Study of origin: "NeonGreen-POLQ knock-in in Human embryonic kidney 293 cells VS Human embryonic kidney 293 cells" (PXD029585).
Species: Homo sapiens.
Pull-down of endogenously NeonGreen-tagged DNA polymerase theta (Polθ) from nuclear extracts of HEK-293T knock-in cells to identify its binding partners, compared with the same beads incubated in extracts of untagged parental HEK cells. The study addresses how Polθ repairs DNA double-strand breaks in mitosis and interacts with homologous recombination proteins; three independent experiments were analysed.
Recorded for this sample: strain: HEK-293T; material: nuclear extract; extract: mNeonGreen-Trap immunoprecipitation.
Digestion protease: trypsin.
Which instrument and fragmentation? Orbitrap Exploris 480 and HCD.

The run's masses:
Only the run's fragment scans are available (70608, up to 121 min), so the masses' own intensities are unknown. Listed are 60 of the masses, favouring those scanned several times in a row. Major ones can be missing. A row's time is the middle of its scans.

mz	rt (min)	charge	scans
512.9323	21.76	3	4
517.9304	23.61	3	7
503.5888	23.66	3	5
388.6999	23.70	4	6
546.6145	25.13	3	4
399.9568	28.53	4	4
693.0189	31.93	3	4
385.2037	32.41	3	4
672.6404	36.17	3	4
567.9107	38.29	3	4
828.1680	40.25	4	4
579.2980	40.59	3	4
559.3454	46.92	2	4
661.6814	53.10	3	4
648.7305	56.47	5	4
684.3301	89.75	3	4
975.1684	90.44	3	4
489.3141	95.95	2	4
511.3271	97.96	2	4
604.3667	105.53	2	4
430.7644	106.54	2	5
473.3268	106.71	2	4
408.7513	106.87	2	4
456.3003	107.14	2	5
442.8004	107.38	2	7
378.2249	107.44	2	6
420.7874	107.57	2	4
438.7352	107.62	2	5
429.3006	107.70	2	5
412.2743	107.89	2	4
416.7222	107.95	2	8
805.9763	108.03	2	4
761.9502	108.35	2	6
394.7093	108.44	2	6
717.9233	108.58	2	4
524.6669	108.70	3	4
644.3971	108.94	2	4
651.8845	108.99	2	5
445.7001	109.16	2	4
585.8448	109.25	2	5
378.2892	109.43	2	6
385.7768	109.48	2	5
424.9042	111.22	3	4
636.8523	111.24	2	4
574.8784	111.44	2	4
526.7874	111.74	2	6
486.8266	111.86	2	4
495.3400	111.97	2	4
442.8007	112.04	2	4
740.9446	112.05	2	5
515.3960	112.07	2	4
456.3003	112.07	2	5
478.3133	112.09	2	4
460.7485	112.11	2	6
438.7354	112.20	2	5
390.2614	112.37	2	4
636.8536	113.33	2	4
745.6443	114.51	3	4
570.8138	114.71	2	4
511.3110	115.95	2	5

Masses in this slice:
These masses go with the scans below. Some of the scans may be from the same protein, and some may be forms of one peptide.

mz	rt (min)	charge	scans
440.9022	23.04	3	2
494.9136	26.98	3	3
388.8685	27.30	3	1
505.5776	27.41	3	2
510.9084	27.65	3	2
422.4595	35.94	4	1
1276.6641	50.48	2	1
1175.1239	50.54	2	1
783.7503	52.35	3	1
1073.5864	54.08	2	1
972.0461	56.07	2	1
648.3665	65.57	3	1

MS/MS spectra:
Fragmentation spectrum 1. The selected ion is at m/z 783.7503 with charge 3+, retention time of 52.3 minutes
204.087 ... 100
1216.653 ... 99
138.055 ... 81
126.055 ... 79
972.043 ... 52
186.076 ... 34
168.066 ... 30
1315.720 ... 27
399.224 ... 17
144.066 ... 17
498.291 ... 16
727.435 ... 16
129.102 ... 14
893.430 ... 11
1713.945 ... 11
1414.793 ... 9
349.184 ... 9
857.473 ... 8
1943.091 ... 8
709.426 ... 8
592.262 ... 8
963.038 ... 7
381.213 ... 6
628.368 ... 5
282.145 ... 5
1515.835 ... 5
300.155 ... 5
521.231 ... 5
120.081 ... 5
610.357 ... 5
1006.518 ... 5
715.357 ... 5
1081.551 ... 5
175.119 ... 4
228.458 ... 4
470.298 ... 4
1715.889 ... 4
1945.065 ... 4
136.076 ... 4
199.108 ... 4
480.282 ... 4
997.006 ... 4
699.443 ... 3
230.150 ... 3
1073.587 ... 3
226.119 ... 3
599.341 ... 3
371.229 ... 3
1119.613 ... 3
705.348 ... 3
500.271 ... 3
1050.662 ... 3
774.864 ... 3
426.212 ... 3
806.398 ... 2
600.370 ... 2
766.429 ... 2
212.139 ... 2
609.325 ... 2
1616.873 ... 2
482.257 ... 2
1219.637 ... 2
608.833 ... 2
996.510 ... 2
Peak annotations: 175.119 [y1 +R] | 349.184 [y3 +SS] | 521.231 [y5 +GD] | 592.262 [y6 +A] | 705.348 [y7 +I] | 806.398 [y8 +T] | 893.430 [y9 +S] | 1006.518 [y10 +I] | 1119.613 [y11 +L] | 1216.653 [y12 +P] | 608.833 [y12²⁺] | 1315.720 [y13 +V] | 1414.793 [y14 +V] | 1515.835 [y15 +T] | 1616.873 [y16 +T] | 1713.945 [y17 +P] | 857.473 [y17²⁺] | 230.150 [b2 +KT] | 628.368 [b6] | 727.435 [b7 +V] | 1050.662 [b10 +PLI] | 212.139 [b2-H2O] | 610.357 [b6-H2O] | 709.426 [b7-H2O] | 600.370 [a6] | 699.443 [a7] | 138.055 [ox HexNAc fragment] | 144.066 [ox HexNAc fragment] | 168.066 [ox HexNAc-2H2O] | 186.076 [ox HexNAc-H2O] | 204.087 [ox HexNAc] | 972.043 [Y0²⁺] | 1073.587 [Y1²⁺] | 1943.091 [Y0] | 199.108 [internal TP] | 282.145 [internal TPT-H2O] | 300.155 [internal TPT] | 399.224 [internal PTTV] | 498.291 [internal PTTVV]
Assignment: KTPTTVVPLISTIAGDSSR with O-linked sugar of composition HexNAc2 (+406.159 Da) (unlocalised), 90%

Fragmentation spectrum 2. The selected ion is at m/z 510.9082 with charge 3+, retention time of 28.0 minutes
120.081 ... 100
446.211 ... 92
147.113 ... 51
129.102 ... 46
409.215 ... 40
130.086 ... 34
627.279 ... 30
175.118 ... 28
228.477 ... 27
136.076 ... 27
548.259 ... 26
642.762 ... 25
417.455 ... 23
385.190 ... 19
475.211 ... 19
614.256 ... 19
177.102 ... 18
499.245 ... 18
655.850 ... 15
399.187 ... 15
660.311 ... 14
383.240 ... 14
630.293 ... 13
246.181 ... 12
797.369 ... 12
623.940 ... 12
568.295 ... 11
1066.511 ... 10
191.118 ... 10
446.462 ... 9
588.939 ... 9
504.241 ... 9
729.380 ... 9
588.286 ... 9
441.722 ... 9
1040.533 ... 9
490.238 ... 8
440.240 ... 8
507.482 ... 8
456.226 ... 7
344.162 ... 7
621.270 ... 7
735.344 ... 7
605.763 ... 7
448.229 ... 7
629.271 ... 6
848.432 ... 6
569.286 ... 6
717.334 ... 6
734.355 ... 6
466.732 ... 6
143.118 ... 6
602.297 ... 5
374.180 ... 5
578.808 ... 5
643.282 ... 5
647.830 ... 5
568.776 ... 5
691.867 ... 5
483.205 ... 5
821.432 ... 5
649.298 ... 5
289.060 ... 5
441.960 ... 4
Peak annotations: 147.113 [y1 +K] | 246.181 [y2 +V] | 383.240 [y3 +H] | 621.270 [y5 +SC(+47.98)] | 734.355 [y6 +L] | 448.229 [b4] | 660.311 [b6 +PD] | 797.369 [b7 +H] | 399.187 [b7²⁺] | 499.245 [b9²⁺ +LS] | 129.102 [y1-H2O] | 130.086 [y1-NH3] | 490.238 [b9-H2O²⁺] | 177.102 [a2] | 120.081 [imm(F)]
Assignment: GFSRPDHLSC(+47.98)HVK, 90%

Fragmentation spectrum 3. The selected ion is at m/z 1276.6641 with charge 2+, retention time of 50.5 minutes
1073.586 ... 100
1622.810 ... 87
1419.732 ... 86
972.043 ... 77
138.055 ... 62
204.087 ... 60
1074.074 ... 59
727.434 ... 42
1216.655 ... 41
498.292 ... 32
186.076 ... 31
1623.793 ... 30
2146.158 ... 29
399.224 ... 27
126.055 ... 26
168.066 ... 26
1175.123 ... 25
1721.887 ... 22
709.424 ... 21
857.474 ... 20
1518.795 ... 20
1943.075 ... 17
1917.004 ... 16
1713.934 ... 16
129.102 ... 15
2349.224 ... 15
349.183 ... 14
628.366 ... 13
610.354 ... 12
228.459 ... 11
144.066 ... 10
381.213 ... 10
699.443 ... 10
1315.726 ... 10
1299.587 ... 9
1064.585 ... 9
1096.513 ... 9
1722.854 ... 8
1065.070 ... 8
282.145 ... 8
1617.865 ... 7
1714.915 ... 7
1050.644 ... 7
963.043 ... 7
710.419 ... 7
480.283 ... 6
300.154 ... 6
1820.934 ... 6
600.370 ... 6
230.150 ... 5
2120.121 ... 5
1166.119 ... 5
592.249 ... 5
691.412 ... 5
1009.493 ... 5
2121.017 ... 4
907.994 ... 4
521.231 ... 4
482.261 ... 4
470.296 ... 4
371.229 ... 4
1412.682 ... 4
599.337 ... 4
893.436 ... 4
Peak annotations: none
Assignment: no reliable match

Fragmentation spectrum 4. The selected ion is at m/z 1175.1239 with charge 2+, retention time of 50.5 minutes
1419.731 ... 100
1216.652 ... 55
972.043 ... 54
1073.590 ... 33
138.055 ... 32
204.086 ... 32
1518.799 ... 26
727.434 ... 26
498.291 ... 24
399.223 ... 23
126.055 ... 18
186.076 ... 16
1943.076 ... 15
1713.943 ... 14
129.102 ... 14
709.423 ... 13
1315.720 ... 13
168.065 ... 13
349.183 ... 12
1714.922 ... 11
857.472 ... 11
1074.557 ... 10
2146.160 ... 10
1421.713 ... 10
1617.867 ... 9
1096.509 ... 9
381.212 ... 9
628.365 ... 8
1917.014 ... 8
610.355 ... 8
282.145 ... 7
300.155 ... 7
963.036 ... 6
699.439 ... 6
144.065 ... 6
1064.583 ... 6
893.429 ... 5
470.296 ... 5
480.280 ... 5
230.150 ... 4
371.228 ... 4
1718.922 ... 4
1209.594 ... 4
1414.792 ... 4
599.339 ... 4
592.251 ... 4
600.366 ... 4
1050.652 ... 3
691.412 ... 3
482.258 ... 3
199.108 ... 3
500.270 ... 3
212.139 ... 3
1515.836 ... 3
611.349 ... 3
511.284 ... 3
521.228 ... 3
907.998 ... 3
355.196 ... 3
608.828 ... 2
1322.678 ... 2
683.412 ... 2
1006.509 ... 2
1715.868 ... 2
Peak annotations: 349.183 [y3 +SSR] | 521.228 [y5 +GD] | 893.429 [y9] | 1006.509 [y10 +I] | 1216.652 [y12 +PL] | 608.828 [y12²⁺] | 1315.720 [y13 +V] | 1414.792 [y14 +V] | 1515.836 [y15 +T] | 1713.943 [y17 +PT] | 857.472 [y17²⁺] | 907.998 [y18²⁺ +T] | 230.150 [b2 +KT] | 628.365 [b6] | 727.434 [b7 +V] | 1050.652 [b10 +PLI] | 212.139 [b2-H2O] | 511.284 [b5-H2O] | 610.355 [b6-H2O] | 709.423 [b7-H2O] | 699.439 [a7] | 138.055 [ox HexNAc fragment] | 144.065 [ox HexNAc fragment] | 168.065 [ox HexNAc-2H2O] | 186.076 [ox HexNAc-H2O] | 204.086 [ox HexNAc] | 972.043 [Y0²⁺] | 1073.590 [Y1²⁺] | 1943.076 [Y0] | 2146.160 [Y1] | 199.108 [internal TP] | 282.145 [internal TPT-H2O] | 300.155 [internal TPT] | 399.223 [internal PTTV] | 498.291 [internal PTTVV]
Assignment: KTPTTVVPLISTIAGDSSR with O-linked sugar of composition HexNAc2 (+406.159 Da) (unlocalised), 90%

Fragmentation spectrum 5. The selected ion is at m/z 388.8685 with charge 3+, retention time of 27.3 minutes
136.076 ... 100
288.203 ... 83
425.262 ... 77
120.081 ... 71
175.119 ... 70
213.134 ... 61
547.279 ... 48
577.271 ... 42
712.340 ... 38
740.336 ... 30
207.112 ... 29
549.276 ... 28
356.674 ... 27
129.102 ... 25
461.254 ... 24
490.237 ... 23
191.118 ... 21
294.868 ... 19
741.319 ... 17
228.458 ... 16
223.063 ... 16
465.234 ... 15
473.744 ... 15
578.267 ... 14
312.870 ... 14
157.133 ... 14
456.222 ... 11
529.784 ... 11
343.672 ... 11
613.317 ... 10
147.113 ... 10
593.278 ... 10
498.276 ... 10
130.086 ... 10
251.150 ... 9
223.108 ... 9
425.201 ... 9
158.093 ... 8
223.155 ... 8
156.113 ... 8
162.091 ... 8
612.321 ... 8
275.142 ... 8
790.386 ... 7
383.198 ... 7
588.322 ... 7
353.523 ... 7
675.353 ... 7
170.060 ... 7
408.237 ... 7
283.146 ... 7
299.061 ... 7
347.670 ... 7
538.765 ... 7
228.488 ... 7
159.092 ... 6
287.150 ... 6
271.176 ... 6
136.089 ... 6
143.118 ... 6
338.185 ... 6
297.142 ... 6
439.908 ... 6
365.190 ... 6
Peak annotations: 175.119 [y1 +R] | 288.203 [y2 +L] | 425.262 [y3 +H] | 213.134 [y3²⁺] | 588.322 [y4 +Y] | 675.353 [y5 +S] | 338.185 [y5²⁺] | 790.386 [y6 +D] | 473.744 [y7²⁺ +R] | 547.279 [y8²⁺ +F] | 365.190 [y8³⁺] | 490.237 [b4] | 577.271 [b5 +S] | 740.336 [b6 +Y] | 158.093 [y1-NH3] | 271.176 [y2-NH3] | 408.237 [y3-NH3] | 465.234 [y7-NH3²⁺] | 538.765 [y8-NH3²⁺] | 191.118 [a2] | 549.276 [a5] | 712.340 [a6] | 223.155 [internal HL-CO] | 251.150 [internal HL] | 120.081 [imm(F)] | 136.076 [imm(Y)]
Assignment: AFRDSYHLR, 99%

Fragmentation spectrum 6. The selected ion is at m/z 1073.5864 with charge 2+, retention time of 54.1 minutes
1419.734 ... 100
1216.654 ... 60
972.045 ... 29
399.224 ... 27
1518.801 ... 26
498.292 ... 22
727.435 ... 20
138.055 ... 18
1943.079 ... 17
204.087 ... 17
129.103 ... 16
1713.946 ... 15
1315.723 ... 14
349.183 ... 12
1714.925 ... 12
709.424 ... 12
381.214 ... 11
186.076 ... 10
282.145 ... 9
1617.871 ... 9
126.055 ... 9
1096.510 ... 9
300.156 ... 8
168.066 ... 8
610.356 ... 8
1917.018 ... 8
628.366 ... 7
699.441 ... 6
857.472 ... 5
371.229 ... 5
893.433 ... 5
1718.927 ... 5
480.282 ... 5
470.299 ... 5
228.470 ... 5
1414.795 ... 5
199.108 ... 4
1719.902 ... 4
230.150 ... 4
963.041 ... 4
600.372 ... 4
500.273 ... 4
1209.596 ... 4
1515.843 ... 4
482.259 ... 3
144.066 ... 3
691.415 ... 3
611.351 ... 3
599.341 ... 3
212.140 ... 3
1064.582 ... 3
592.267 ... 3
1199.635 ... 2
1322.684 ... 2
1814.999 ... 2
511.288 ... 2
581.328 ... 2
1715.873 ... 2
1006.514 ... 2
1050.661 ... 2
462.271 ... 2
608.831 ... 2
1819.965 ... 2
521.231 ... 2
Peak annotations: 349.183 [y3 +SSR] | 521.231 [y5 +GD] | 592.267 [y6 +A] | 893.433 [y9 +STI] | 1006.514 [y10 +I] | 1216.654 [y12 +PL] | 608.831 [y12²⁺] | 1315.723 [y13 +V] | 1414.795 [y14 +V] | 1515.843 [y15 +T] | 1713.946 [y17 +PT] | 857.472 [y17²⁺] | 1814.999 [y18 +T] | 230.150 [b2 +KT] | 628.366 [b6] | 727.435 [b7 +V] | 1050.661 [b10 +PLI] | 1199.635 [y12-NH3] | 212.140 [b2-H2O] | 511.288 [b5-H2O] | 610.356 [b6-H2O] | 709.424 [b7-H2O] | 600.372 [a6] | 699.441 [a7] | 138.055 [ox HexNAc fragment] | 144.066 [ox HexNAc fragment] | 168.066 [ox HexNAc-2H2O] | 186.076 [ox HexNAc-H2O] | 204.087 [ox HexNAc] | 972.045 [Y0²⁺] | 1943.079 [Y0] | 199.108 [internal TP] | 282.145 [internal TPT-H2O] | 300.156 [internal TPT] | 399.224 [internal PTTV] | 498.292 [internal PTTVV]
Assignment: KTPTTVVPLISTIAGDSSR + O-linked sugar of composition HexNAc1 (+203.079 Da) (site open), 90%

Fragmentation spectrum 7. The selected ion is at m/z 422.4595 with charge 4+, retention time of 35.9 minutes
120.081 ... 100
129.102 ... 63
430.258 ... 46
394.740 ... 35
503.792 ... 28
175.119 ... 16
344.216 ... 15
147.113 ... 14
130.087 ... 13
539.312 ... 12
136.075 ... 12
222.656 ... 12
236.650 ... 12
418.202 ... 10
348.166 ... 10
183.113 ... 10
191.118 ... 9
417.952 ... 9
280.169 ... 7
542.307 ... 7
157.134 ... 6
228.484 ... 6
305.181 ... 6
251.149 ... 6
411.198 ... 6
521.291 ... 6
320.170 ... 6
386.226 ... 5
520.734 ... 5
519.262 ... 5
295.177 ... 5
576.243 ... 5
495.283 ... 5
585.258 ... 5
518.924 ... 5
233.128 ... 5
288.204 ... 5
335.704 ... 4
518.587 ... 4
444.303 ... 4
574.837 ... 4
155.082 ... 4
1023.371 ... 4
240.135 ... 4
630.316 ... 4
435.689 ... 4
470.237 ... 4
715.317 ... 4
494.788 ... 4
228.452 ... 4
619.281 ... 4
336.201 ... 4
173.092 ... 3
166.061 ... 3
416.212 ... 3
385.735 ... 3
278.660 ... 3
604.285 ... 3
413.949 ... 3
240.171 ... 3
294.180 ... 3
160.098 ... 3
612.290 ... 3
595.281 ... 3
Peak annotations: 175.119 [y1 +R] | 288.204 [y2 +L] | 444.303 [y3 +R] | 222.656 [y3²⁺] | 280.169 [y4²⁺ +D] | 344.216 [y5²⁺ +K] | 394.740 [y6²⁺ +T] | 430.258 [y7²⁺ +A] | 503.792 [y8²⁺ +F] | 336.201 [y8³⁺] | 539.312 [y9²⁺ +A] | 574.837 [y10²⁺ +A] | 542.307 [y4-NH3] | 335.704 [y5-NH3²⁺] | 385.735 [y6-H2O²⁺] | 386.226 [y6-NH3²⁺] | 494.788 [y8-H2O²⁺] | 495.283 [y8-NH3²⁺] | 417.952 [precursor-NH3⁴⁺] | 155.082 [internal TA-H2O] | 173.092 [internal TA] | 416.212 [internal ATKD] | 120.081 [imm(F)] | 418.202 [precursor-NH3⁴⁺ iso1]
Assignment: CQ(+0.98)TCTAAFATKDRLR isolated at M+1, 90%

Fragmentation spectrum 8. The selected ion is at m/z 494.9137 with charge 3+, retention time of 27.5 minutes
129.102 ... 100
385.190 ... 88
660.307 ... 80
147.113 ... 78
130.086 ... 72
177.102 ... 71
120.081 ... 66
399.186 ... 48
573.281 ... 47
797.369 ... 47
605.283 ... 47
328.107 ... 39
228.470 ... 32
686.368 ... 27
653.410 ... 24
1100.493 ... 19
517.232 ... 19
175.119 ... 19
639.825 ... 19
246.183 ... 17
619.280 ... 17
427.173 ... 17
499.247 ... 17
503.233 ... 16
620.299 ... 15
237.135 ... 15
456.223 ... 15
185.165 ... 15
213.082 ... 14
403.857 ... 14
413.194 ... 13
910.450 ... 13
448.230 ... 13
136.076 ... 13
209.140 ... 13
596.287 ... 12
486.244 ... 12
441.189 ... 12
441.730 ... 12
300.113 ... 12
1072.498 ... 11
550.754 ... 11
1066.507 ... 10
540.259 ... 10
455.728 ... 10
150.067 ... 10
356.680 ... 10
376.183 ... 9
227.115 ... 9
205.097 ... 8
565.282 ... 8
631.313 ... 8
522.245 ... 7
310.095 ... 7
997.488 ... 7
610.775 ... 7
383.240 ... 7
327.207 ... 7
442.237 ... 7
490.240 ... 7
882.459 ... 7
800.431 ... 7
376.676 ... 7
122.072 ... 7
Compared with scan 2, the neutral mass is about 47.98 Da lighter. The peaks in common include scan 2's b4, b6, b7, b7²⁺, b9²⁺, y1, y2 and y3. Moved by the same mass: that scan's y5 to 573.281, y6 to 686.368.
Peak annotations: 147.113 [y1 +K] | 246.183 [y2 +V] | 383.240 [y3 +H] | 486.244 [y4 +C] | 573.281 [y5 +S] | 686.368 [y6 +L] | 639.825 [y11²⁺] | 205.097 [b2 +GF] | 448.230 [b4 +SR] | 660.307 [b6 +PD] | 797.369 [b7 +H] | 399.186 [b7²⁺] | 910.450 [b8 +L] | 455.728 [b8²⁺] | 997.488 [b9 +S] | 499.247 [b9²⁺] | 1100.493 [b10 +C] | 550.754 [b10²⁺] | 619.280 [b11²⁺ +H] | 129.102 [y1-H2O] | 130.086 [y1-NH3] | 631.313 [y11-NH3²⁺] | 490.240 [b9-H2O²⁺] | 610.775 [b11-NH3²⁺] | 177.102 [a2] | 882.459 [a8] | 1072.498 [a10] | 209.140 [internal HV-CO] | 237.135 [internal HV] | 310.095 [internal SCH-H2O] | 328.107 [internal SCH] | 427.173 [internal SCHV] | 441.189 [internal HLSC] | 456.223 [internal SRPD] | 120.081 [imm(F)]
Assignment: GFSRPDHLSCHVK, 99%

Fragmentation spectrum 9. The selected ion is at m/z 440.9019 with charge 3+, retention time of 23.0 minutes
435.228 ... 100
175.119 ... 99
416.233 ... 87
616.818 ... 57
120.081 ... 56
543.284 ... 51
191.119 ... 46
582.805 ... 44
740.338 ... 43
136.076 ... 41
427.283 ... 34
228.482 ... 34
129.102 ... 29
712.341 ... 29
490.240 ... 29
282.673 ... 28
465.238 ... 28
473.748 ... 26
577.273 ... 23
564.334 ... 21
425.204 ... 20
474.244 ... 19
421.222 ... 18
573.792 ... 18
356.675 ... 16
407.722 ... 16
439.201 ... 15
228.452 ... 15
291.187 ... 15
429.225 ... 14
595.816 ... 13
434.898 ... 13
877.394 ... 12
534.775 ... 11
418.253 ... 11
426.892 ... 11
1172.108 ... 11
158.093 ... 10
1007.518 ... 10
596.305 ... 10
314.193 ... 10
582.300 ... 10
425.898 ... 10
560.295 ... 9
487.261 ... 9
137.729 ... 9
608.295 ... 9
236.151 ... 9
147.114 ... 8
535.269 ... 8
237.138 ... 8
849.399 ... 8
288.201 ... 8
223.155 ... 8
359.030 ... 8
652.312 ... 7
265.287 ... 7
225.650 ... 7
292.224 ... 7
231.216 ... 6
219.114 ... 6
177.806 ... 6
Compared with scan 5, this peptide measures about 156.10 Da heavier. Shared peaks include scan 5's b4, b5, b6 and y1. Moved by the same mass, divided by the ion's charge: scan 5's y3²⁺ to 291.187 (y4²⁺ here), y5²⁺ to 416.233 (y6²⁺ here).
Peak annotations: 175.119 [y1 +R] | 291.187 [y4²⁺ +HLR] | 416.233 [y6²⁺ +SY] | 473.748 [y7²⁺ +D] | 219.114 [b2 +AF] | 490.240 [b4 +RD] | 577.273 [b5 +S] | 740.338 [b6 +Y] | 877.394 [b7 +H] | 439.201 [b7²⁺] | 573.792 [b9²⁺ +LR] | 158.093 [y1-NH3] | 314.193 [y2-NH3] | 427.283 [y3-NH3] | 564.334 [y4-NH3] | 282.673 [y4-NH3²⁺] | 407.722 [y6-NH3²⁺] | 465.238 [y7-NH3²⁺] | 543.284 [y8-NH3²⁺] | 616.818 [y9-NH3²⁺] | 191.119 [a2] | 712.341 [a6] | 849.399 [a7] | 434.898 [precursor-H2O³⁺] | 435.228 [precursor-NH3³⁺] | 120.081 [imm(F)] | 136.076 [imm(Y)]
Assignment: AFRDSYHLRR, 99%

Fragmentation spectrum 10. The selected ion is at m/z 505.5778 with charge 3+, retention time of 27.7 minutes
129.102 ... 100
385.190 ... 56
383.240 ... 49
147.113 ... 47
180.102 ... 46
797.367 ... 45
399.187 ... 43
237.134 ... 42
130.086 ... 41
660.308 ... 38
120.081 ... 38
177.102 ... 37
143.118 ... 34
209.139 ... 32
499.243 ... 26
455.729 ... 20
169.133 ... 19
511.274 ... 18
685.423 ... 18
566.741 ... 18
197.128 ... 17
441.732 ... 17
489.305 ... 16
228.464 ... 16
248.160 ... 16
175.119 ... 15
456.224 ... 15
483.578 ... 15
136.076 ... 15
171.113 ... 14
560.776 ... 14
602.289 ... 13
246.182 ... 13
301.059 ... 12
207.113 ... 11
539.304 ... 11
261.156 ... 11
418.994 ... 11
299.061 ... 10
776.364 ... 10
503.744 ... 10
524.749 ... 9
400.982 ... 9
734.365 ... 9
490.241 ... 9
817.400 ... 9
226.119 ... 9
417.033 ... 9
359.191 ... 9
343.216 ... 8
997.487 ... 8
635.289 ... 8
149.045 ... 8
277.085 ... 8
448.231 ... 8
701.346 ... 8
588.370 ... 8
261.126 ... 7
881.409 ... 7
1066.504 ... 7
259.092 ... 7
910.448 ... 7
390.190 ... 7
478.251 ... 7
Relative to scan 8, the neutral mass is about 31.99 Da heavier. Shared peaks include scan 8's b7²⁺, b8, b8²⁺, b9, b9²⁺, y1, y2 and y3. Moved by the same mass, divided by the ion's charge: scan 8's b10²⁺ to 566.741.
Peak annotations: 147.113 [y1 +K] | 246.182 [y2 +V] | 383.240 [y3 +H] | 448.231 [b4] | 660.308 [b6 +PD] | 797.367 [b7 +H] | 399.187 [b7²⁺] | 910.448 [b8 +L] | 455.729 [b8²⁺] | 997.487 [b9 +S] | 499.243 [b9²⁺] | 566.741 [b10²⁺ +C(+31.99)] | 129.102 [y1-H2O] | 130.086 [y1-NH3] | 390.190 [b7-H2O²⁺] | 490.241 [b9-H2O²⁺] | 177.102 [a2] | 120.081 [imm(F)]
Assignment: GFSRPDHLSC(+31.99)HVK, 90%

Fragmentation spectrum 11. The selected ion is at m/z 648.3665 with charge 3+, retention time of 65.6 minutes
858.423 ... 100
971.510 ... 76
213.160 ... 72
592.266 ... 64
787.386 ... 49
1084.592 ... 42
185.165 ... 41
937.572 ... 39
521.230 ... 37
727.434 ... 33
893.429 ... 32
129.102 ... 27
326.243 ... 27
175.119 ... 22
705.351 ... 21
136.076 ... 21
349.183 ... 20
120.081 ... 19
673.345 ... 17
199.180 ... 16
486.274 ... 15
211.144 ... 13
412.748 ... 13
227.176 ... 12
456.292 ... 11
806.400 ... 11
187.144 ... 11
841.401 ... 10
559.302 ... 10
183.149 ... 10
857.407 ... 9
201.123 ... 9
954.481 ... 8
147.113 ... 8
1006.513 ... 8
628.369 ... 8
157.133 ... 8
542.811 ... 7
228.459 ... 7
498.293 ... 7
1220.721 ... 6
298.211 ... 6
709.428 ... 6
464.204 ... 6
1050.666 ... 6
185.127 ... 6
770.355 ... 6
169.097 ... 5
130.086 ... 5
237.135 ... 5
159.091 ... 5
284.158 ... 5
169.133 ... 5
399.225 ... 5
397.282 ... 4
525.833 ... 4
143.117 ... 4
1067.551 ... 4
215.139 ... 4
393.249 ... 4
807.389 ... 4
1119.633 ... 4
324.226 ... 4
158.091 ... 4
Peak annotations: 175.119 [y1 +R] | 349.183 [y3 +SS] | 464.204 [y4 +D] | 521.230 [y5 +G] | 592.266 [y6 +A] | 705.351 [y7 +I] | 806.400 [y8 +T] | 893.429 [y9 +S] | 1006.513 [y10 +I] | 628.369 [b6] | 727.434 [b7 +V] | 412.748 [b8²⁺ +P] | 937.572 [b9 +L] | 1050.666 [b10 +I] | 525.833 [b10²⁺] | 158.091 [y1-NH3] | 709.428 [b7-H2O] | 1220.721 [b12-H2O] | 324.226 [internal PLI] | 399.225 [internal PTTV] | 498.293 [internal PTTVV]
Assignment: KTPTTVVPLISTIAGDSSR, 99%
Apparently also in the isolation window: LVILANNCPALR, charge 2, m/z 648.88; its peaks: 213.160 [b2] | 326.243 [b3] | 456.292 [y4] | 559.302 [y5] | 673.345 [y6] | 787.386 [y7] | 858.423 [y8] | 971.510 [y9] | 1084.592 [y10]

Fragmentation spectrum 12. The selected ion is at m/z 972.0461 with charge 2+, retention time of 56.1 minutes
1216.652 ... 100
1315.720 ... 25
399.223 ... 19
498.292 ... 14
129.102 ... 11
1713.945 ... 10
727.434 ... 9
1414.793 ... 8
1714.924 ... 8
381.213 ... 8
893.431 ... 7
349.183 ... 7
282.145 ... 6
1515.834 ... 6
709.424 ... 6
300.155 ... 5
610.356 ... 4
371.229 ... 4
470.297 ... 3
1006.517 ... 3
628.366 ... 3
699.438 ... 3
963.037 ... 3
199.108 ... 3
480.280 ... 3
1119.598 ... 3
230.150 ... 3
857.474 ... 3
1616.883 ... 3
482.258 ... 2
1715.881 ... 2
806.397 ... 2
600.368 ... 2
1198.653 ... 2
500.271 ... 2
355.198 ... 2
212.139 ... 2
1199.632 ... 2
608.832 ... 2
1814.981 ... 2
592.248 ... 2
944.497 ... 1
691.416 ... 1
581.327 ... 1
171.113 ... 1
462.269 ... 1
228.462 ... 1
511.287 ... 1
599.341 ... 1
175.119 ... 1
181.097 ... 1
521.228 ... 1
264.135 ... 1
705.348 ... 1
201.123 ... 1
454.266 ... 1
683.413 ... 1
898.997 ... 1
The same neutral mass as scan 11, at another charge, but 10 min earlier. The peaks in common include that scan's b7, y1, y3, y5, y7, y8, y9 and y10.
Peak annotations: 175.119 [y1 +R] | 349.183 [y3 +SS] | 521.228 [y5 +GD] | 705.348 [y7 +IA] | 806.397 [y8 +T] | 893.431 [y9 +S] | 1006.517 [y10 +I] | 1119.598 [y11 +L] | 1216.652 [y12 +P] | 608.832 [y12²⁺] | 1315.720 [y13 +V] | 1414.793 [y14 +V] | 1515.834 [y15 +T] | 1616.883 [y16 +T] | 1713.945 [y17 +P] | 857.474 [y17²⁺] | 1814.981 [y18 +T] | 230.150 [b2 +KT] | 628.366 [b6] | 727.434 [b7 +V] | 1198.653 [y12-H2O] | 1199.632 [y12-NH3] | 898.997 [y18-H2O²⁺] | 212.139 [b2-H2O] | 511.287 [b5-H2O] | 610.356 [b6-H2O] | 709.424 [b7-H2O] | 600.368 [a6] | 699.438 [a7] | 963.037 [precursor-H2O²⁺] | 171.113 [internal TP-CO] | 181.097 [internal TP-H2O] | 199.108 [internal TP] | 201.123 [internal TV] | 282.145 [internal TPT-H2O] | 300.155 [internal TPT] | 399.223 [internal PTTV] | 498.292 [internal PTTVV]
Assignment: KTPTTVVPLISTIAGDSSR, 99%

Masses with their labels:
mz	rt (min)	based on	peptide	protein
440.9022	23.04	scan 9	AFRDSYHLRR	VEZF1
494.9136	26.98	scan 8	GFSRPDHLSCHVK	VEZF1
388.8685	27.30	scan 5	AFRDSYHLR	VEZF1
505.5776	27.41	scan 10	GFSRPDHLSC(+31.99)HVK	VEZF1
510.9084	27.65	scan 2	GFSRPDHLSC(+47.98)HVK	VEZF1
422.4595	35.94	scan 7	CQ(+0.98)TCTAAFATKDRLR isolated at M+1	VEZF1
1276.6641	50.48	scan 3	no label	-
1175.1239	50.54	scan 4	KTPTTVVPLISTIAGDSSR with O-linked sugar of composition HexNAc2 (+406.159 Da); the site is not settled	VEZF1
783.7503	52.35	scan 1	KTPTTVVPLISTIAGDSSR + O-linked sugar of composition HexNAc2 (+406.159 Da) (site open)	VEZF1
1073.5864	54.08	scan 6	KTPTTVVPLISTIAGDSSR with O-linked sugar of composition HexNAc1 (+203.079 Da) (unlocalised)	VEZF1
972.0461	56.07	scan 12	KTPTTVVPLISTIAGDSSR	VEZF1
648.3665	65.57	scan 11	KTPTTVVPLISTIAGDSSR	VEZF1

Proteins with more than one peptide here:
- Scans 1, 2, 4, 5, 6, 7, 8, 9, 10, 11 and 12: 5 peptides of Vascular endothelial zinc finger 1 (VEZF1, Q14119). These scans cover residues 82-91, 107-125, 240-252 and 263-277 of its 521 residues.